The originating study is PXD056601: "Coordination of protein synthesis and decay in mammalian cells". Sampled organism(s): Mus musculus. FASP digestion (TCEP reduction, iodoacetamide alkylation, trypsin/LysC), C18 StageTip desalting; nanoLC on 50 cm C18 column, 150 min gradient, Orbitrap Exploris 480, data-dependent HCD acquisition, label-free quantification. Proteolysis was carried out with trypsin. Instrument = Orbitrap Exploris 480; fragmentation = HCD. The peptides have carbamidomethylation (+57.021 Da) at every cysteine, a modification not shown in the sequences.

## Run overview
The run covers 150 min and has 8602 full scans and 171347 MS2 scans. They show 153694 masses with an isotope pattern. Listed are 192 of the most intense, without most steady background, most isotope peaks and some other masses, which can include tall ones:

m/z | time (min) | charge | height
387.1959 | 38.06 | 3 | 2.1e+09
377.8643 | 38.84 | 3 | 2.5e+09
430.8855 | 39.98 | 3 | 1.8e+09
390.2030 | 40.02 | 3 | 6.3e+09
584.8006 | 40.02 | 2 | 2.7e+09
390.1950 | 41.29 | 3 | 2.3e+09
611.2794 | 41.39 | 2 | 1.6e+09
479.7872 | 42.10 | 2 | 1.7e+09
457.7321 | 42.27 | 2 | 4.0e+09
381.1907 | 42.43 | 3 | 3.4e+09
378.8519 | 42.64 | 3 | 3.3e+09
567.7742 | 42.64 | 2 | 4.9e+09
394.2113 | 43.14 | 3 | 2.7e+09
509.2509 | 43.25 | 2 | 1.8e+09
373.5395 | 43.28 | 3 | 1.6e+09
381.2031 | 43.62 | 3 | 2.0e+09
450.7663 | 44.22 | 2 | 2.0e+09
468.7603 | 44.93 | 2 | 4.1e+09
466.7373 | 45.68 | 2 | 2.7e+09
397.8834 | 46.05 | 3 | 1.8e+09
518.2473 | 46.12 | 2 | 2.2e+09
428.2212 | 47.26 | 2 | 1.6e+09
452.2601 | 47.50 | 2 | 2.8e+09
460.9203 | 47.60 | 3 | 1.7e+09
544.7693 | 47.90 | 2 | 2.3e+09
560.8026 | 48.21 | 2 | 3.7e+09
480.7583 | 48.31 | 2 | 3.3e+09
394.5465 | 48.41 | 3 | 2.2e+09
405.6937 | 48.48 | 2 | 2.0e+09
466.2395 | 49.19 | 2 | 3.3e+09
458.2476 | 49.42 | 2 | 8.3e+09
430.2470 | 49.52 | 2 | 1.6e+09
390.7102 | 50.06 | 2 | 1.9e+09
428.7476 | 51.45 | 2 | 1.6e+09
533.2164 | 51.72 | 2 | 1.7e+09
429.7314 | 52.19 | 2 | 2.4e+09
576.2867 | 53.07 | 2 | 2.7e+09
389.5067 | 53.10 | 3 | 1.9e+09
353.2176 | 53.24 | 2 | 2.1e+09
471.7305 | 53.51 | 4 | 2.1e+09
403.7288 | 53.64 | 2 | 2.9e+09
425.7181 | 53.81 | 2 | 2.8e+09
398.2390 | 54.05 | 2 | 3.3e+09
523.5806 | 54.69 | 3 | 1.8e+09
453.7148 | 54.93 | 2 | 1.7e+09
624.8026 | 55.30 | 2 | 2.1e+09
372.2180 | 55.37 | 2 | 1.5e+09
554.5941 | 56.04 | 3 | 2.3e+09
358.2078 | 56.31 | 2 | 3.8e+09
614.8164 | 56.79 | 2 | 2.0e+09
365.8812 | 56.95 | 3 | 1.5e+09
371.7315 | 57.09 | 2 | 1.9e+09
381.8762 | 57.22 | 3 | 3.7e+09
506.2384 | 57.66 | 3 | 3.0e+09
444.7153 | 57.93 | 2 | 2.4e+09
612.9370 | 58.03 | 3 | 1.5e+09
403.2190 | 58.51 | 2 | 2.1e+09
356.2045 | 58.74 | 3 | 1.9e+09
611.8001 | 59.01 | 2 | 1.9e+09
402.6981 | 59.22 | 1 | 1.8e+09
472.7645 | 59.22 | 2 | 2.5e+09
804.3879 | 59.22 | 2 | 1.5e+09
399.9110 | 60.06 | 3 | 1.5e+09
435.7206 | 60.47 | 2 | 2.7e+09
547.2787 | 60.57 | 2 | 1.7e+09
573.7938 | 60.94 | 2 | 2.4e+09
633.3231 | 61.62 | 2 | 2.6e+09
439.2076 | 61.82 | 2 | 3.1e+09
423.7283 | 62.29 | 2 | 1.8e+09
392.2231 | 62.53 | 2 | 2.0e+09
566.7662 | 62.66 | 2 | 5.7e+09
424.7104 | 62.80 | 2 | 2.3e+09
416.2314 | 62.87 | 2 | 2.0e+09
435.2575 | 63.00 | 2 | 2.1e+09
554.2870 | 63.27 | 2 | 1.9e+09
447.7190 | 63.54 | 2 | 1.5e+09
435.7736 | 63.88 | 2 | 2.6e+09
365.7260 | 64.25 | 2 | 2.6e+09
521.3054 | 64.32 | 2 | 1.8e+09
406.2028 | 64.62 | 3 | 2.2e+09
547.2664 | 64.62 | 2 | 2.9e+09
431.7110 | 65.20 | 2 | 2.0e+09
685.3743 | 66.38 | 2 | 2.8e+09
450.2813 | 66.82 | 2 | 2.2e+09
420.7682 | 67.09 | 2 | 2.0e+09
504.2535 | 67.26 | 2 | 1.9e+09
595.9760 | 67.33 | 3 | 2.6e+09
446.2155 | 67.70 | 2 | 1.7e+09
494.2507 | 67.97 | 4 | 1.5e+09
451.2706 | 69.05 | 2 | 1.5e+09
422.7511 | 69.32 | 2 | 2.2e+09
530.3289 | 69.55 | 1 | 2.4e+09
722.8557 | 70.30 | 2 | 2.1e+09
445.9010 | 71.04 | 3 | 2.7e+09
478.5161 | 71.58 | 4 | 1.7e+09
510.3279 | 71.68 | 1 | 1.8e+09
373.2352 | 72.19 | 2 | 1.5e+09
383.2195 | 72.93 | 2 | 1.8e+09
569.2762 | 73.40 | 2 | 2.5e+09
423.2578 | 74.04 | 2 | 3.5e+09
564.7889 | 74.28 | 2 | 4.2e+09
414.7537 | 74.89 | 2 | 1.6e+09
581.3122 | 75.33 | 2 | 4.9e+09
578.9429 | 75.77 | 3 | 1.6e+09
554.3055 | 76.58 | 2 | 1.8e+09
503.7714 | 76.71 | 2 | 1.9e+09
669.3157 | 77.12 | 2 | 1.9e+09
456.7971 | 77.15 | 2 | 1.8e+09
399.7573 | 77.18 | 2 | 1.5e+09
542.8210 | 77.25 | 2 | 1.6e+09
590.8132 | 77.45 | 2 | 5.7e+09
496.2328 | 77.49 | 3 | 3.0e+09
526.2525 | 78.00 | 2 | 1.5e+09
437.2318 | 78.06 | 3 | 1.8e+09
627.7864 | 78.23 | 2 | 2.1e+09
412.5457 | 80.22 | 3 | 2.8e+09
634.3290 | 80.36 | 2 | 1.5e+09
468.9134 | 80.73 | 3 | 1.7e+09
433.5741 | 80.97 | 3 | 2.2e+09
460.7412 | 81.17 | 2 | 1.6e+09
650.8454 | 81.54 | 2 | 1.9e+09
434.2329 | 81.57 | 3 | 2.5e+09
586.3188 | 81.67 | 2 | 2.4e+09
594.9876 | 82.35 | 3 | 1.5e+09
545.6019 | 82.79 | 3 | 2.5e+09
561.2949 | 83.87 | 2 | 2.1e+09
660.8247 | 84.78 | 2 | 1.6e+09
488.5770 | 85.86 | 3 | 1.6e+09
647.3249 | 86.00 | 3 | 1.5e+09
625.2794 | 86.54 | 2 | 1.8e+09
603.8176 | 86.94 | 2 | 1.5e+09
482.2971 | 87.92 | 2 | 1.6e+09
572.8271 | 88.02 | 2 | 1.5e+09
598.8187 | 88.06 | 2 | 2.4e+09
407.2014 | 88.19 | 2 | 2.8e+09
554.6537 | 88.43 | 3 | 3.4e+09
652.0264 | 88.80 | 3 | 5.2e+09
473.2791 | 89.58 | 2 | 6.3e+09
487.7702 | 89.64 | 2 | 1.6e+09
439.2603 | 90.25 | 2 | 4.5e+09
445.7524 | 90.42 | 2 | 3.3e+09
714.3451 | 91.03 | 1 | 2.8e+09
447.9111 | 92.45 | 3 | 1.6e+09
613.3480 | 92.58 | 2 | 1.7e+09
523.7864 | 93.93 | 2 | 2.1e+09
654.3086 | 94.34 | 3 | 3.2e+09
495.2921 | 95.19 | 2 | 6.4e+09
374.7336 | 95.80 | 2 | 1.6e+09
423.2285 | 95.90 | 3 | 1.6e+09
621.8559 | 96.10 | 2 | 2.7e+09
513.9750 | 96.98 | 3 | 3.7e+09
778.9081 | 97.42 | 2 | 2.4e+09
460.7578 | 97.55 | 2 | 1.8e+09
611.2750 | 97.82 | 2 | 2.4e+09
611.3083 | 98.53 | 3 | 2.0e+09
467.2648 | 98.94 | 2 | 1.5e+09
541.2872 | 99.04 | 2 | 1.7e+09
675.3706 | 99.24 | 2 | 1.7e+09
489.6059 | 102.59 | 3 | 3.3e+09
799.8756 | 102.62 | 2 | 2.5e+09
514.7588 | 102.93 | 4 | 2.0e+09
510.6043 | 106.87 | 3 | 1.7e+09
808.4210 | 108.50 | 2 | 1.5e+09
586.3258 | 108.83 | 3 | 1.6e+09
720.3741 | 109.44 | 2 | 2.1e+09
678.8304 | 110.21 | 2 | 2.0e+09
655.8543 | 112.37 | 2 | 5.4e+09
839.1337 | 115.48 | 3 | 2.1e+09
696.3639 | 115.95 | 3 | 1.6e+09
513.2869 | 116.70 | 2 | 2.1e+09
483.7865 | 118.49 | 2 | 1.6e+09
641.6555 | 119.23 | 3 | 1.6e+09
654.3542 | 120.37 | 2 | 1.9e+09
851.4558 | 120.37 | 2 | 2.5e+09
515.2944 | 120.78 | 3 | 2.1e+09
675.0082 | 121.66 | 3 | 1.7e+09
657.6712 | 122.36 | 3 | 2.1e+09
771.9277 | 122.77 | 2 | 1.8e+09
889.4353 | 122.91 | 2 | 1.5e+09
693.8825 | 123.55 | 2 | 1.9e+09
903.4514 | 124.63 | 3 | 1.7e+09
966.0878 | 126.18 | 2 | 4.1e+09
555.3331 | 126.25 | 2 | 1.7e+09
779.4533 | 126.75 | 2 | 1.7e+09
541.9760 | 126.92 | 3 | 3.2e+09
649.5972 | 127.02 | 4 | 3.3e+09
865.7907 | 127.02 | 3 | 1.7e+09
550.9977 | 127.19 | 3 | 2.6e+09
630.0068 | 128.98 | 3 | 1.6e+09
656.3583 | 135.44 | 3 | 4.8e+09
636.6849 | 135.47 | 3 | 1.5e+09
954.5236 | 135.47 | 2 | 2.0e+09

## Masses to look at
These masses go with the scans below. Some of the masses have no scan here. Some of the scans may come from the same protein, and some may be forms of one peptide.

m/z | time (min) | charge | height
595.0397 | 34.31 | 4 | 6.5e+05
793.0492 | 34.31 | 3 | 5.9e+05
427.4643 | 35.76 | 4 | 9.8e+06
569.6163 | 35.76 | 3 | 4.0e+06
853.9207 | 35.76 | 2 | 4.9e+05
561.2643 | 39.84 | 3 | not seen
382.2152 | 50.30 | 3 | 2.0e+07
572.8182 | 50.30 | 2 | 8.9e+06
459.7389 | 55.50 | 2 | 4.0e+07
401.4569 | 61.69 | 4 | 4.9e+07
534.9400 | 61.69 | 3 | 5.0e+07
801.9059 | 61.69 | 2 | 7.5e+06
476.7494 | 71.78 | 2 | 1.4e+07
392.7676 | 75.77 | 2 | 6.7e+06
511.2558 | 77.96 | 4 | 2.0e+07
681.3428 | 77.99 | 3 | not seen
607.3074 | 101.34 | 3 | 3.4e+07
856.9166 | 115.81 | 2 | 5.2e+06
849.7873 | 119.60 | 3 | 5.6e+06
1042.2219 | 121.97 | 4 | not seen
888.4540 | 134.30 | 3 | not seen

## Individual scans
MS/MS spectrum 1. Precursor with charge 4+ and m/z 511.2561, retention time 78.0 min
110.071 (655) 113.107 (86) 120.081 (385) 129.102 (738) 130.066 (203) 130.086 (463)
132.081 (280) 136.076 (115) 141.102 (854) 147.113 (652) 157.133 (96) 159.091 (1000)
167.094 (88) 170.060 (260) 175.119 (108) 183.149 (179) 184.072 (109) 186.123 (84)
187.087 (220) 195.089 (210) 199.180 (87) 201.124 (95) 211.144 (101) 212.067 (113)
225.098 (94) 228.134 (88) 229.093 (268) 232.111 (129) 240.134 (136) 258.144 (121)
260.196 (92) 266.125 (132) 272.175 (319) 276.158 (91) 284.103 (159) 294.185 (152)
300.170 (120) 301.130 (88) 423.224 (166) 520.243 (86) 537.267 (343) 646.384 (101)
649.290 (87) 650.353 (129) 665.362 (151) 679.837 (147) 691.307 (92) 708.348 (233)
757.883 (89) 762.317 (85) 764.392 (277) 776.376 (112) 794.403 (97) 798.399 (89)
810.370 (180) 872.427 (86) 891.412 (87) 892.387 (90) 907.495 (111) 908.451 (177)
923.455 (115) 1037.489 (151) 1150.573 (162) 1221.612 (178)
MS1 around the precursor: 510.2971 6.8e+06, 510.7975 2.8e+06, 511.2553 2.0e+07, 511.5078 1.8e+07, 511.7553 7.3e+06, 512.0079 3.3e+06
ID: LWNNVGHALENEKNFEK, probability 99%
Source protein: Protein O-mannosyl-transferase TMTC3 (Tmtc3, Q8BRH0)
Fragment ions: y1 147.113 | y2 276.158 | y3 423.224 | y4 537.267 | y5 665.362 | y6 794.403 | y7 908.451 | y8 1037.489 | y9 1150.573 | y10 1221.612 | y11(2+) 679.837 | y12(2+) 708.348 | y13(2+) 757.883 | b2 300.170 | y1-18 129.102 | y1-17 130.086 | y2-18 258.144 | y2-17(2+) 130.066 | y4-17 520.243 | y7-17 891.412 | a2 272.175 | int GH-28 167.094 | int GH 195.089 | int NN 229.093 | int GHA 266.125 | int WN 301.130 | immonium H 110.071 | immonium F 120.081 | immonium W 159.091

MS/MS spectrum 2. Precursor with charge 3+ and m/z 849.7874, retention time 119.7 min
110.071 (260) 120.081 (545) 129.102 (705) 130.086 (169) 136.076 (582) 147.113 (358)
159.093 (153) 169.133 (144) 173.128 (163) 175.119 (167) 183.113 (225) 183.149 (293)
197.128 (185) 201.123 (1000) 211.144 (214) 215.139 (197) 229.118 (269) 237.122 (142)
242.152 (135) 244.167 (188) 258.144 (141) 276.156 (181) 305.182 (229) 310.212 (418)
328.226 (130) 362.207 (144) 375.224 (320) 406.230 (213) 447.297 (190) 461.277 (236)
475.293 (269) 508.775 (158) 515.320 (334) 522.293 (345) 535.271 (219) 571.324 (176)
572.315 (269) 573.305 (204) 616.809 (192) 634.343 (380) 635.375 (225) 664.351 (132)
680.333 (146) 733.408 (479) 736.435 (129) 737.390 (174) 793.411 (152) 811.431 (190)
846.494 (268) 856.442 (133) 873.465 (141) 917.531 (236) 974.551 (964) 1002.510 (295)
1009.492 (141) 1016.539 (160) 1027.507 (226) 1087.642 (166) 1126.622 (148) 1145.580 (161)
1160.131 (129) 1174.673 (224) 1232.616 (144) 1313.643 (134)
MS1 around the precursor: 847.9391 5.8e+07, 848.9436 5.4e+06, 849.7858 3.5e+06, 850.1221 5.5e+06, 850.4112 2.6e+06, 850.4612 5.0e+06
ID: EVPLKDAKEYAESIGAIVVETSAK, probability 99%
Source protein: Ras-related protein Rab-31 (Rab31, Q921E2)
Fragment ions: y1 147.113 | y3 305.182 | y4 406.230 | y5 535.271 | y6 634.343 | y7 733.408 | y8 846.494 | y9 917.531 | y10 974.551 | y11 1087.642 | y12 1174.673 | y22(2+) 1160.131 | b2 229.118 | y1-18 129.102 | y1-17 130.086 | a2 201.123 | int IGA 242.152 | int SIG 258.144 | int VPL 310.212 | immonium Y 136.076

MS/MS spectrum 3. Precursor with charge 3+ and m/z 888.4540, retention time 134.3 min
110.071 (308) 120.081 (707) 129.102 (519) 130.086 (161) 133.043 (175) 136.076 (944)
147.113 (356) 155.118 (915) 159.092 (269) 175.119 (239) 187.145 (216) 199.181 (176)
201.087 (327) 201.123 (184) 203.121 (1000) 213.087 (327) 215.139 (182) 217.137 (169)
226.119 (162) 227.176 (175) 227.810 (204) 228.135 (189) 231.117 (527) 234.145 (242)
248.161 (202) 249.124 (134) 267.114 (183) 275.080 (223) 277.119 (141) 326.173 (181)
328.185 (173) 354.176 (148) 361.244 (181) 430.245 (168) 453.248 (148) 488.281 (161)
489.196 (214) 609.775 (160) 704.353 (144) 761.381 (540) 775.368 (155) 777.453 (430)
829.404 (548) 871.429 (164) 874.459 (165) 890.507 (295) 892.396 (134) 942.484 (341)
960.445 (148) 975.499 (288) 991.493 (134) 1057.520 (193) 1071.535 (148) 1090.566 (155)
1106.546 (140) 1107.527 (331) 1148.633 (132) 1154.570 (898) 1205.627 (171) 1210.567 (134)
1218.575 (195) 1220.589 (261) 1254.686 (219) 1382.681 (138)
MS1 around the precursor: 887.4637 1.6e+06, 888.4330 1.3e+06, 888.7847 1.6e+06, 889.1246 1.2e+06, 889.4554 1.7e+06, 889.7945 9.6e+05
ID: GGCVDSTNQSLVLLLMTLGQQDVSK, probability 90%
Source protein: RNA 3'-terminal phosphate cyclase-like protein (Rcl1, Q9JJT0)
Fragment ions: y1 147.113 | y2 234.145 | y6 704.353 | y7 761.381 | y8 874.459 | y9 975.499 | y10 1106.546 | b3 275.080 | y1-18 129.102 | y1-17 130.086 | immonium C(cam) 133.043

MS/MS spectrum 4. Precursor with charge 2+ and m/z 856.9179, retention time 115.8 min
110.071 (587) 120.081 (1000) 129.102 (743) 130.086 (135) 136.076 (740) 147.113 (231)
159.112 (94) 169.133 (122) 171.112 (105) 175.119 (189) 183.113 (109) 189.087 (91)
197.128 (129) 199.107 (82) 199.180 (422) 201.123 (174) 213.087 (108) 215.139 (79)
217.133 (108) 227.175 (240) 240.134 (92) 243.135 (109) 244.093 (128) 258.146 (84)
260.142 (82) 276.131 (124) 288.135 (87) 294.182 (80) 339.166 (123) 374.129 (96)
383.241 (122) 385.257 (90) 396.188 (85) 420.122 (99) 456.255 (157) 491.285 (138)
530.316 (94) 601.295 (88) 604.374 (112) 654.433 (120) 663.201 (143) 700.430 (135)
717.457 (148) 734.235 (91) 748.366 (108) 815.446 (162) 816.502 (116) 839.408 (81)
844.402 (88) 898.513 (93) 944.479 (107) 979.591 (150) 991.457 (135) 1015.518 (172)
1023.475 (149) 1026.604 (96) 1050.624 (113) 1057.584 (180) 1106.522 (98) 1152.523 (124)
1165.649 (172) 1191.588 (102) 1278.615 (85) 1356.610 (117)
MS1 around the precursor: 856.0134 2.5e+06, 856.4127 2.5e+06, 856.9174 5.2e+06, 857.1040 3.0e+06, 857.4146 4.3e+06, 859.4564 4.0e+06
ID: SVFTSSLFQMEPSPR, probability 90%
Source protein: Rho GTPase-activating protein 31 (Arhgap31, A6X8Z5)
Fragment ions: y1 175.119 | y4 456.255 | y7 844.402 | y8 991.457 | y10 1191.588 | y11 1278.615 | a2 159.112 | immonium F 120.081

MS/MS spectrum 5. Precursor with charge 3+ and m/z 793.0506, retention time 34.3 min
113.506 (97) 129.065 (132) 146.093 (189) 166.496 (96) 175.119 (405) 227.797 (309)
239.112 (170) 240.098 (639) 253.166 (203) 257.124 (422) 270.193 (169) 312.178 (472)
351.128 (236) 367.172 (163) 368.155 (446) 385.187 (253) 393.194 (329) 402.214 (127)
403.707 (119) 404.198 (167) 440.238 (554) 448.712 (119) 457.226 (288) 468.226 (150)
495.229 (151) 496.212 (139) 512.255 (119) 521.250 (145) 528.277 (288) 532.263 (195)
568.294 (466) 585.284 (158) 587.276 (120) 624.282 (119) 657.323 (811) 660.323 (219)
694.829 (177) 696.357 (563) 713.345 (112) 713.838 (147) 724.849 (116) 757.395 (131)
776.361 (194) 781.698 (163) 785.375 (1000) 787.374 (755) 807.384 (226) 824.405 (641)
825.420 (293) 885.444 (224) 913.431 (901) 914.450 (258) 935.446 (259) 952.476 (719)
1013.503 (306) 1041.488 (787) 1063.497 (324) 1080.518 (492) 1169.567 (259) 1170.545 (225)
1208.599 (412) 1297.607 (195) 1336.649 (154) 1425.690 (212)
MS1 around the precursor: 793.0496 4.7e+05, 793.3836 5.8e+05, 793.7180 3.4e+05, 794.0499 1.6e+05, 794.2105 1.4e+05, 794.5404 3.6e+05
ID: LREEEQQQQQQQQQQQHR, probability 99%
Source protein: Inner nuclear membrane protein Man1 (Lemd3, Q9WU40)
Fragment ions: y1 175.119 | y2 312.178 | y3 440.238 | y4 568.294 | y5 696.357 | y6 824.405 | y7 952.476 | y8 1080.518 | y9 1208.599 | y10 1336.649 | b2 270.193 | b4 528.277 | b5 657.323 | b6 785.375 | b6(2+) 393.194 | b7 913.431 | b7(2+) 457.226 | b8 1041.488 | b8(2+) 521.250 | b9 1169.567 | b9(2+) 585.284 | b10 1297.607 | b11 1425.690 | b11(2+) 713.345 | y6-17 807.384 | y6-17(2+) 404.198 | y7-17 935.446 | y7-17(2+) 468.226 | y8-17 1063.497 | y8-17(2+) 532.263 | y10-17(2+) 660.323 | b2-17 253.166 | b7-17(2+) 448.712 | b8-18(2+) 512.255 | a7 885.444 | a8 1013.503 | precursor-17(3+) 787.374 | int QQ 257.124

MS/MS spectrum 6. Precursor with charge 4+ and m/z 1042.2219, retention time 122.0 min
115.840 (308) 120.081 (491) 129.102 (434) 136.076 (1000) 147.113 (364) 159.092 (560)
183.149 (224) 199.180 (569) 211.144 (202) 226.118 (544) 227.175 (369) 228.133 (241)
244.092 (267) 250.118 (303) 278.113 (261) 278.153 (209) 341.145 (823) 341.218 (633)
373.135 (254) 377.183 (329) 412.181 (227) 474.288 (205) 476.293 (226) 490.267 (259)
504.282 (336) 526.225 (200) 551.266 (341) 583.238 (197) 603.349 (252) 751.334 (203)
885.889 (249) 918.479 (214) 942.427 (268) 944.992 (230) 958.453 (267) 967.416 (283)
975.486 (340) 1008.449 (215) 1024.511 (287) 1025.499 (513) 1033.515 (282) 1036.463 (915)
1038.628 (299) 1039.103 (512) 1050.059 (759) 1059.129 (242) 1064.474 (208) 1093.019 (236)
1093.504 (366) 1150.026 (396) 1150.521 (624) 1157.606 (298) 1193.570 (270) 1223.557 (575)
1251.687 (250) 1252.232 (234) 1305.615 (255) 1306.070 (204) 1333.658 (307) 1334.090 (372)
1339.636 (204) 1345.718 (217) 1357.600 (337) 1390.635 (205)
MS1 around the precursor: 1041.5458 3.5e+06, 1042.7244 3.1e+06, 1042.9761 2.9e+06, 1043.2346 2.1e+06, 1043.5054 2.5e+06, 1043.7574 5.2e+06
ID: LLNYVNEEPQDANGYFNLGMLAMDDKKDSEAESWMK, probability 99%
Source protein: Protein O-mannosyl-transferase TMTC3 (Tmtc3, Q8BRH0)
Fragment ions: y1 147.113 | y2 278.153 | y4 551.266 | y6 751.334 | y8 967.416 | y15(2+) 885.889 | y16(2+) 942.427 | y18(2+) 1036.463 | y19(2+) 1093.019 | y20(2+) 1150.026 | y21(2+) 1223.557 | y24(2+) 1390.635 | y28(3+) 1064.474 | y30(3+) 1150.521 | b2 227.175 | b3 341.218 | b4 504.282 | b5 603.349 | b8 975.486 | y1-18 129.102 | b8-17 958.453 | a2 199.180 | int PQ 226.118 | int LN 228.133 | int NE 244.092 | int NY-28 250.118 | int NY 278.113 | int PQD 341.145 | int NEE 373.135 | int NYV 377.183 | int PQDA 412.181 | int LNYV 490.267 | int PQDAN 526.225 | immonium F 120.081 | immonium Y 136.076 | immonium W 159.092

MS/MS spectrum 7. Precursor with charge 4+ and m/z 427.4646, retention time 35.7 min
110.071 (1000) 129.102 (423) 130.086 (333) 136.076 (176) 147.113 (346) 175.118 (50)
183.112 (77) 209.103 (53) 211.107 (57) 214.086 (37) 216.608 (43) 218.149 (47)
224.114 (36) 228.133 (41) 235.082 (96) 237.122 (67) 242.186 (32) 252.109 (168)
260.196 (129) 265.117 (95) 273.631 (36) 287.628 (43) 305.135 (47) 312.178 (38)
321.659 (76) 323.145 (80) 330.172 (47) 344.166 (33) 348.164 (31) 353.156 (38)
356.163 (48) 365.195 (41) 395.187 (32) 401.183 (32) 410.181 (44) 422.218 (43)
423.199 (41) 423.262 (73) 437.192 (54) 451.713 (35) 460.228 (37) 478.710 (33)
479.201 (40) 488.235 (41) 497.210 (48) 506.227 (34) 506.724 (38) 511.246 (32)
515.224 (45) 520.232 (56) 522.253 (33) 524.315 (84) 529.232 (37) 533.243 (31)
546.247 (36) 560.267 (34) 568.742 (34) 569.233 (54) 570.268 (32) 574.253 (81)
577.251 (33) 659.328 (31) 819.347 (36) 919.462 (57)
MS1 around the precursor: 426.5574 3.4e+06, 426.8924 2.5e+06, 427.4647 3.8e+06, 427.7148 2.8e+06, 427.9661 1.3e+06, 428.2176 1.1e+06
ID: INHANHTGSNHTYLK, probability 99%
Source protein: Inner nuclear membrane protein Man1 (Lemd3, Q9WU40)
Fragment ions: y1 147.113 | y2 260.196 | y3 423.262 | y4 524.315 | y8 919.462 | y8(2+) 460.228 | b2 228.133 | b3 365.195 | b6(2+) 344.166 | b8(2+) 423.199 | b11(3+) 395.187 | y1-18 129.102 | y1-17 130.086 | y2-18 242.186 | b2-17 211.107 | b3-17 348.164 | b5-17 533.243 | b10-17(2+) 515.224 | int HA 209.103 | int NH-28 224.114 | int TY-28 237.122 | int NH 252.109 | int TY 265.117 | int NHA 323.145 | int NHT 353.156 | int NHAN 437.192 | immonium H 110.071 | immonium Y 136.076

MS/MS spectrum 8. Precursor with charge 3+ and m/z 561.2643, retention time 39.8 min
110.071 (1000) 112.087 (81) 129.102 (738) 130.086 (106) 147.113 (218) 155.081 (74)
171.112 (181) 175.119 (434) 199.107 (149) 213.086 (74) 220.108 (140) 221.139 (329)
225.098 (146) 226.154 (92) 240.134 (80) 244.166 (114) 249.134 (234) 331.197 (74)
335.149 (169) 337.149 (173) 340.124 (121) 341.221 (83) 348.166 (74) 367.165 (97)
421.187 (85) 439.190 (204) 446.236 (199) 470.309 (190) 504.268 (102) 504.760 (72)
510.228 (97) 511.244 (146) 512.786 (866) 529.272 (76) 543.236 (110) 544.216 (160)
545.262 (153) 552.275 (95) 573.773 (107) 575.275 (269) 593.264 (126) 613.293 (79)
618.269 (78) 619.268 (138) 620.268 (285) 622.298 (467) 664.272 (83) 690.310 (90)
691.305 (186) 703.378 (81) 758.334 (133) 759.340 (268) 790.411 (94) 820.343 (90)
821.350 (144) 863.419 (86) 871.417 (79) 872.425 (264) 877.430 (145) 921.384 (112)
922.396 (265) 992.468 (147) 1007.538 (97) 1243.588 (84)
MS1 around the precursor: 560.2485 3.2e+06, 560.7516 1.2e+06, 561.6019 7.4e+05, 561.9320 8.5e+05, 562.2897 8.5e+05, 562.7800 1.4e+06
ID: HSDVPGPDSSKESSPR, probability 99%
Source protein: Rho GTPase-activating protein 31 (Arhgap31, A6X8Z5)
Fragment ions: y1 175.119 | y4 446.236 | y5 575.275 | y6 703.378 | y7 790.411 | y8 877.430 | y9 992.468 | y10(2+) 545.262 | y11(2+) 573.773 | y12 1243.588 | y12(2+) 622.298 | b2 225.098 | b3 340.124 | b4 439.190 | b6 593.264 | b7 690.310 | y12-18(2+) 613.293 | b4-18 421.187 | immonium H 110.071 | immonium R-17 112.087

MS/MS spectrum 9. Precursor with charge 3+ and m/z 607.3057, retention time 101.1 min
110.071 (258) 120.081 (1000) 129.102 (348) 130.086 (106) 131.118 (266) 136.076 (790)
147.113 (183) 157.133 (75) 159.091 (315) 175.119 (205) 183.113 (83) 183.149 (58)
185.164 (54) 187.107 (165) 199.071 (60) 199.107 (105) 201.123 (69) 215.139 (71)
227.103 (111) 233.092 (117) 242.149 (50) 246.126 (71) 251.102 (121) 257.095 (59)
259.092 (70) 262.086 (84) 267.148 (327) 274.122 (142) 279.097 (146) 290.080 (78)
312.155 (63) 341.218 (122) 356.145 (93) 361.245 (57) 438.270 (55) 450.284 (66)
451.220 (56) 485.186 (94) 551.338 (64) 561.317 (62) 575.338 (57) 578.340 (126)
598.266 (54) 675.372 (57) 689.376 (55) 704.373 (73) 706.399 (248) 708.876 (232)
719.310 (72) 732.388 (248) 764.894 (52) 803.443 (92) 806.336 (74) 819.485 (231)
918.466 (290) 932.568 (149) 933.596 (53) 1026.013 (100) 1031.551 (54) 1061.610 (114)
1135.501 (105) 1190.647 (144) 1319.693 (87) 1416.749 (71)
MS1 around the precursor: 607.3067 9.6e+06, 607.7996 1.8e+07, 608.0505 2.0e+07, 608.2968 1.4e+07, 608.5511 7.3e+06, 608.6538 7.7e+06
ID: LCEPEEELLQQFKR with an M+1 precursor, probability 99%
Source protein: Inner nuclear membrane protein Man1 (Lemd3, Q9WU40)
Fragment ions: y1 175.119 | y3 450.284 | y4 578.340 | y5 706.399 | y6 819.485 | y7 932.568 | y8 1061.610 | y9 1190.647 | y10 1319.693 | y11 1416.749 | y11(2+) 708.876 | b2 274.122 | y4-17 561.317 | y5-17 689.376 | a2 246.126 | int EPE 356.145 | int EPEE 485.186 | immonium F 120.081

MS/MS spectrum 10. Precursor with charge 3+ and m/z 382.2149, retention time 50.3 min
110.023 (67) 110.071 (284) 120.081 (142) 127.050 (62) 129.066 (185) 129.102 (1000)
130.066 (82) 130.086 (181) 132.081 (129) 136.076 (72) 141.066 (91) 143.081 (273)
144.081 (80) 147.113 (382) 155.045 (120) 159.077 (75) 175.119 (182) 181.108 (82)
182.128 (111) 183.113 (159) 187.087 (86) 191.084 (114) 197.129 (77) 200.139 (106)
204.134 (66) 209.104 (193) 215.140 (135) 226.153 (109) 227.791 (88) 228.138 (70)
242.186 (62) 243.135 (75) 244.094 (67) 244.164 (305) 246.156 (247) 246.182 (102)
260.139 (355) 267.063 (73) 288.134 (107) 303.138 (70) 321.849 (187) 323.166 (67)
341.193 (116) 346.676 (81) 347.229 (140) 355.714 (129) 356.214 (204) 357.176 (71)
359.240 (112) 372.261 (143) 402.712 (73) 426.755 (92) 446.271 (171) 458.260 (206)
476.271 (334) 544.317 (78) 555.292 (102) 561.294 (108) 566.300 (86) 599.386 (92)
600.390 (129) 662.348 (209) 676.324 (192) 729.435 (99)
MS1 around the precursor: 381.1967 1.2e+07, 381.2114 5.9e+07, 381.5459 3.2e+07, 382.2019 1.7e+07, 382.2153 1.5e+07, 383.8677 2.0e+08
ID: QVLKDDSLAR, probability 90%
Source protein: Inner nuclear membrane protein Man1 (Lemd3, Q9WU40)
Fragment ions: y1 175.119 | y2 246.156 | y3 359.240 | y4 446.271 | y5 561.294 | y6 676.324 | y7(2+) 402.712 | b2 228.138 | b4-18(2+) 226.153 | a2 200.139

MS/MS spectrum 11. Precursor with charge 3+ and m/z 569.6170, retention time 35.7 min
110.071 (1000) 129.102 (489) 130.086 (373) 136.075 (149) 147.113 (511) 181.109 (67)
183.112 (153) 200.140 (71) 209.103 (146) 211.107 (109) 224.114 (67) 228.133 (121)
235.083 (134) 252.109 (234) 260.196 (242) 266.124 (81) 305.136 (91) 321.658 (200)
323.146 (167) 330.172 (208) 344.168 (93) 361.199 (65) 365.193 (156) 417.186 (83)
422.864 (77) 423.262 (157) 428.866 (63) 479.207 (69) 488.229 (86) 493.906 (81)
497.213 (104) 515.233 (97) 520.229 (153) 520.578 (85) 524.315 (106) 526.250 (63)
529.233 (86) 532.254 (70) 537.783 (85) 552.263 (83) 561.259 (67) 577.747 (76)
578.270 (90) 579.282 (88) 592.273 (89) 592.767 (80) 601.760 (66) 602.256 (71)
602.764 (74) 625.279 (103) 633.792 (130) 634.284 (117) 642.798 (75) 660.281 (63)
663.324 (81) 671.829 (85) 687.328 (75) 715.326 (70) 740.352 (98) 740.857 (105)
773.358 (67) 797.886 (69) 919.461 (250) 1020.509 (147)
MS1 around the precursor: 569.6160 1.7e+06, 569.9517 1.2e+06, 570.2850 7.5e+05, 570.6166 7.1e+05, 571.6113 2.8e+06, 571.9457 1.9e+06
The same neutral mass as scan 7, in a different charge state and at about the same time. The peaks in common include scan 7's b2, b3, b6(2+), y1, y2, y3, y4 and y8.
ID: INHANHTGSNHTYLK, probability 99%
Source protein: Inner nuclear membrane protein Man1 (Lemd3, Q9WU40)
Fragment ions: y1 147.113 | y2 260.196 | y3 423.262 | y4 524.315 | y8 919.461 | y9 1020.509 | y10(2+) 579.282 | y12(2+) 671.829 | y13(2+) 740.352 | y13(3+) 493.906 | b2 228.133 | b3 365.193 | b6 687.328 | b6(2+) 344.168 | b11(2+) 592.273 | b12(2+) 642.798 | y1-18 129.102 | y1-17 130.086 | y12-17(2+) 663.324 | b2-17 211.107 | b5-18 532.254 | b10-17(2+) 515.233 | b12-18(2+) 633.792 | b12-17(2+) 634.284 | b13-18(2+) 715.326 | a2 200.140 | int HA-28 181.109 | int HA 209.103 | int NH-28 224.114 | int NH 252.109 | int NHA 323.146 | immonium H 110.071 | immonium Y 136.075 | y13(2+) M+1 740.857

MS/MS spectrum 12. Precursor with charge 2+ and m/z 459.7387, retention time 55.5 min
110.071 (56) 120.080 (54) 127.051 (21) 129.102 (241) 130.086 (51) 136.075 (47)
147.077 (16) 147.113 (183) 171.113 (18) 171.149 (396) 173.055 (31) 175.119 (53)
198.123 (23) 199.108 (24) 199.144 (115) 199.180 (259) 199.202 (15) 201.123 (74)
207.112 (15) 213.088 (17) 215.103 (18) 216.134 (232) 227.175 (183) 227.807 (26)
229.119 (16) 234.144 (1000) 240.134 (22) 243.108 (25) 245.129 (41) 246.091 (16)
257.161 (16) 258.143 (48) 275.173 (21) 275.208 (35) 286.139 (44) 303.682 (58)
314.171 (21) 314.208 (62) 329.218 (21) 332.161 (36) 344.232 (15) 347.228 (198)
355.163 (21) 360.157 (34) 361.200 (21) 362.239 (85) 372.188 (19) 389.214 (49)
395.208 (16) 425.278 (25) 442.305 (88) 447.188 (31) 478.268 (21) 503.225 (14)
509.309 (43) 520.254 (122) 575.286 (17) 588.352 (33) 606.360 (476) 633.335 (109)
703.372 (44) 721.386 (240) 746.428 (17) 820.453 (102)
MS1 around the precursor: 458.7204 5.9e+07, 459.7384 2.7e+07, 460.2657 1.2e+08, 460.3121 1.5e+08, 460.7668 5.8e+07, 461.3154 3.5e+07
ID: GDILMNQK, probability 90%
Source protein: Protein O-mannosyl-transferase TMTC3 (Tmtc3, Q8BRH0)
Fragment ions: y1 147.113 | y2 275.173 | y3 389.214 | y4 520.254 | y5 633.335 | y6 746.428 | b2 173.055 | b3 286.139 | y1-18 129.102 | y1-17 130.086 | y2-18 257.161 | y3-17 372.188 | y4-17 503.225 | a3 258.143
Probable co-eluting peptide: VVDPFSKK [z=2] - b2 199.144 | y2 275.208 | b3 314.171 | y3 362.239 | y4 509.309 | y5 606.360 | y6 721.386 | y7 820.453

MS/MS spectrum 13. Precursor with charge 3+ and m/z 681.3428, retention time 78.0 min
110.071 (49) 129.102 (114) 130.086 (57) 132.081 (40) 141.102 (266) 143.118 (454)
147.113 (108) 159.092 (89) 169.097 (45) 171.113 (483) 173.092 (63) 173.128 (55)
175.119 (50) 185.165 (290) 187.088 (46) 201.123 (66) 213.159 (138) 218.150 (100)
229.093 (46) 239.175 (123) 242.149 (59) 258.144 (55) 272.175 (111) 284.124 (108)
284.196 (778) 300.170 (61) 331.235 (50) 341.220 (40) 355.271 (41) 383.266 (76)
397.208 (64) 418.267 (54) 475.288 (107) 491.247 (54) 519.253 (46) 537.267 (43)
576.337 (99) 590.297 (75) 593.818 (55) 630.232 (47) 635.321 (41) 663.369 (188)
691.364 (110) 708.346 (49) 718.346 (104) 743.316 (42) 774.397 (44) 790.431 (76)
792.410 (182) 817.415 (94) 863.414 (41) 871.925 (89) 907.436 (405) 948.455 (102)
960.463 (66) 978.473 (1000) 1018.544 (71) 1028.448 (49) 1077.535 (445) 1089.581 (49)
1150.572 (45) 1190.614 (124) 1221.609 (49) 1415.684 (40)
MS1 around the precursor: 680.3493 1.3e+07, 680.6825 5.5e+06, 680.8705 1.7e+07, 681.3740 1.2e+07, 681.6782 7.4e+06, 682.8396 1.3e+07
Same neutral mass as scan 1, at another charge and at about the same time. Recurring here: scan 1's b2, y1, y4, y9, y10 and y12(2+).
ID: LWNNVGHALENEKNFEK, probability 90%
Source protein: Protein O-mannosyl-transferase TMTC3 (Tmtc3, Q8BRH0)
Fragment ions: y1 147.113 | y4 537.267 | y9 1150.572 | y10 1221.609 | y12 1415.684 | y12(2+) 708.346 | y15(2+) 871.925 | b2 300.170 | b16(2+) 948.455 | y1-18 129.102 | y1-17 130.086 | y2-18 258.144 | y4-18 519.253 | y15-17(2+) 863.414 | a2 272.175 | immonium H 110.071 | immonium W 159.092

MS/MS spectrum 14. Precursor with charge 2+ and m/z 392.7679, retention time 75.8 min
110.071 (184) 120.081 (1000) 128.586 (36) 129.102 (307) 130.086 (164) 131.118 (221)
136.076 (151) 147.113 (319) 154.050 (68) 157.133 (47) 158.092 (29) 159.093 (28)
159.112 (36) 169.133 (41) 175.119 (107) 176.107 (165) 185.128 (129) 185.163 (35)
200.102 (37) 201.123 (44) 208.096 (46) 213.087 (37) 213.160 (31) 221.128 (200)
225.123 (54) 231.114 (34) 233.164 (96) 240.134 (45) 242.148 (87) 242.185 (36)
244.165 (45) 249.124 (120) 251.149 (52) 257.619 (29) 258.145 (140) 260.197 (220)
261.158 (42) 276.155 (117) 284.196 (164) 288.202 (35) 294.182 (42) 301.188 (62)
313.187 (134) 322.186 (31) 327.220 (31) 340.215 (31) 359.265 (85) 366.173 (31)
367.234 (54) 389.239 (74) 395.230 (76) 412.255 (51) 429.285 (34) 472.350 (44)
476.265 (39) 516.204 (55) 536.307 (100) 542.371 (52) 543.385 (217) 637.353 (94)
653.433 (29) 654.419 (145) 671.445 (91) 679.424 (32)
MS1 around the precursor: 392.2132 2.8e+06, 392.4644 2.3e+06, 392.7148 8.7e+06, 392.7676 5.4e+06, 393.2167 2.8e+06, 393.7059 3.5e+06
ID: LQALVLK, probability 99%
Source protein: Serine/threonine-protein kinase Nek9 (Nek9, Q8K1R7)
Fragment ions: y1 147.113 | y2 260.197 | y3 359.265 | y4 472.350 | y5 543.385 | y6 671.445 | b2 242.148 | b3 313.187 | y1-18 129.102 | y1-17 130.086 | y2-18 242.185 | y6-17 654.419 | b2-17 225.123 | int ALV 284.196 | int QALV 412.255

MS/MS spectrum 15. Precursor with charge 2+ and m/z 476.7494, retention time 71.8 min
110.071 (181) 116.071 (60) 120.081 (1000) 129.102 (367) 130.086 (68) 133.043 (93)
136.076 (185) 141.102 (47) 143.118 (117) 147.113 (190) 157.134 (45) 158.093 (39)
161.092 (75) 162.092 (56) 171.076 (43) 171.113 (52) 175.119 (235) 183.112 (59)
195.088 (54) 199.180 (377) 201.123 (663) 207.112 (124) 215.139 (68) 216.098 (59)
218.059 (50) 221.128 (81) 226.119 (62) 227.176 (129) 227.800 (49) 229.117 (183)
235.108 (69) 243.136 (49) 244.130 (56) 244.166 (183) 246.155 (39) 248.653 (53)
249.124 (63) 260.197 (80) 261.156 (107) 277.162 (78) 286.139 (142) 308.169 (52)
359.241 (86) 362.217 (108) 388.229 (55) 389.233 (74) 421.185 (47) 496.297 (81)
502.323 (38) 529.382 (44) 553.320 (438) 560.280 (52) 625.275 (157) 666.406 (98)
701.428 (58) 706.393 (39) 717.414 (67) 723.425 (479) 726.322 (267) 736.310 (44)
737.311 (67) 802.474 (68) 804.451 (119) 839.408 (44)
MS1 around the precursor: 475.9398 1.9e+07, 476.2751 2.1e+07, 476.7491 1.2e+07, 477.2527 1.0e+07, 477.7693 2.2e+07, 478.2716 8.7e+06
ID: LLTFGCNK, probability 99%
Source protein: Serine/threonine-protein kinase Nek9 (Nek9, Q8K1R7)
Fragment ions: y1 147.113 | y2 261.156 | y3 421.185 | y5 625.275 | y6 726.322 | y7 839.408 | b2 227.176 | y1-18 129.102 | y1-17 130.086 | y2-17 244.130 | a2 199.180 | immonium F 120.081 | immonium C(cam) 133.043

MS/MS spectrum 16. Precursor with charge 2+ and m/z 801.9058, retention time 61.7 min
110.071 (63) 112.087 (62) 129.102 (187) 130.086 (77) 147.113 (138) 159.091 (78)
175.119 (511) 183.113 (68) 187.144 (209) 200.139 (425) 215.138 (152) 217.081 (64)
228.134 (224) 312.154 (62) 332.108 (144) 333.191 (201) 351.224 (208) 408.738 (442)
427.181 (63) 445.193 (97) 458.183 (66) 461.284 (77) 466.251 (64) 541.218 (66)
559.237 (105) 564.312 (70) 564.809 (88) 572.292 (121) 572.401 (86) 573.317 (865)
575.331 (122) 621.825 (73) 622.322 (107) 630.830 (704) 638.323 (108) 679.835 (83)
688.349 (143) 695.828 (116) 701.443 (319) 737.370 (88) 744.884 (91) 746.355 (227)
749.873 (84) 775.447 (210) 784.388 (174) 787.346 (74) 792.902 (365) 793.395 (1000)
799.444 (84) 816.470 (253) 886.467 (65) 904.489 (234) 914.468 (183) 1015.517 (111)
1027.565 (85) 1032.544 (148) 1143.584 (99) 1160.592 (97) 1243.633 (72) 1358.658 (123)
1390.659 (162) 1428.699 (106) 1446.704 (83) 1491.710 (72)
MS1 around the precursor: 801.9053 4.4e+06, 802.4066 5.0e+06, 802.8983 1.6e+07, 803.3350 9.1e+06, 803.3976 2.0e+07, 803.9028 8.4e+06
ID: NLDDTIDDEKLRR, probability 99%
Source protein: Polyadenylate-binding protein (Pabpc4, Q6PHQ9)
Fragment ions: y1 175.119 | y4 572.401 | y5 701.443 | y6 816.470 | y6(2+) 408.738 | y7(2+) 466.251 | y9(2+) 573.317 | y10(2+) 630.830 | y11(2+) 688.349 | y12(2+) 744.884 | b2 228.134 | b4 458.183 | b5 559.237 | b7 787.346 | b12 1428.699 | y6-17 799.444 | y7-17 914.468 | y9-18(2+) 564.312 | y9-17(2+) 564.809 | y10-17 1243.633 | y10-18(2+) 621.825 | y10-17(2+) 622.322 | y11-17 1358.658 | y11-17(2+) 679.835 | a2 200.139 | precursor-18(2+) 792.902 | precursor-17(2+) 793.395 | int DT 217.081 | int DDT 332.108 | immonium R-17 112.087
Probable co-eluting peptide: ITDDQQESLNKWK [z=2] - y1 147.113 | b2 215.138 | y2 333.191 | b4 445.193 | y3 461.284 | y4 575.331 | y6 775.447 | y7 904.489 | y8 1032.544 | y11 1390.659 | y12 1491.710

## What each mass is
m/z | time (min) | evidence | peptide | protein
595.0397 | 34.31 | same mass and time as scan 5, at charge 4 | LREEEQQQQQQQQQQQHR | Lemd3
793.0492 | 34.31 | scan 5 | LREEEQQQQQQQQQQQHR | Lemd3
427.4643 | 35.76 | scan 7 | INHANHTGSNHTYLK | Lemd3
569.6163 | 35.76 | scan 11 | INHANHTGSNHTYLK | Lemd3
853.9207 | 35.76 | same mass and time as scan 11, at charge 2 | INHANHTGSNHTYLK | Lemd3
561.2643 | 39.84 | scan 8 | HSDVPGPDSSKESSPR | Arhgap31
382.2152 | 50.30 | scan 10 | QVLKDDSLAR | Lemd3
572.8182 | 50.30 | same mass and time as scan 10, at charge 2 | QVLKDDSLAR | Lemd3
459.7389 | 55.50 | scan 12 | GDILMNQK | Tmtc3
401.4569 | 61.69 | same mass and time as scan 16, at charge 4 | NLDDTIDDEKLRR | Pabpc4
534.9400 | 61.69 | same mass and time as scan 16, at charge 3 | NLDDTIDDEKLRR | Pabpc4
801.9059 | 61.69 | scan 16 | NLDDTIDDEKLRR | Pabpc4
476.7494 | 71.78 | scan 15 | LLTFGCNK | Nek9
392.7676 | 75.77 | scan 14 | LQALVLK | Nek9
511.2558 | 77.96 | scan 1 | LWNNVGHALENEKNFEK | Tmtc3
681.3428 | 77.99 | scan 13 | LWNNVGHALENEKNFEK | Tmtc3
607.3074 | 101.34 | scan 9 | LCEPEEELLQQFKR with an M+1 precursor | Lemd3
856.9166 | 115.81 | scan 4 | SVFTSSLFQMEPSPR | Arhgap31
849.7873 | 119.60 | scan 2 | EVPLKDAKEYAESIGAIVVETSAK | Rab31
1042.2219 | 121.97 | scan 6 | LLNYVNEEPQDANGYFNLGMLAMDDKKDSEAESWMK | Tmtc3
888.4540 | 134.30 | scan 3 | GGCVDSTNQSLVLLLMTLGQQDVSK | Rcl1

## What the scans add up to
- Scans 1, 6, 12 and 13: 3 peptides of Protein O-mannosyl-transferase TMTC3 (Tmtc3, Q8BRH0). These scans cover residues 453-469, 662-697 and 748-755 of its 920 residues.
- Scans 4 and 8: 2 peptides of Rho GTPase-activating protein 31 (Arhgap31, A6X8Z5). These scans cover residues 452-466 and 1046-1061 of its 1425 residues.
- Scans 5, 7, 9, 10 and 11: 4 peptides of Inner nuclear membrane protein Man1 (Lemd3, Q9WU40). These scans cover residues 47-64, 281-290, 435-449 and 457-470 of its 921 residues.
- Scans 14 and 15: 2 peptides of Serine/threonine-protein kinase Nek9 (Nek9, Q8K1R7). These scans cover residues 618-625 and 907-913 of its 984 residues.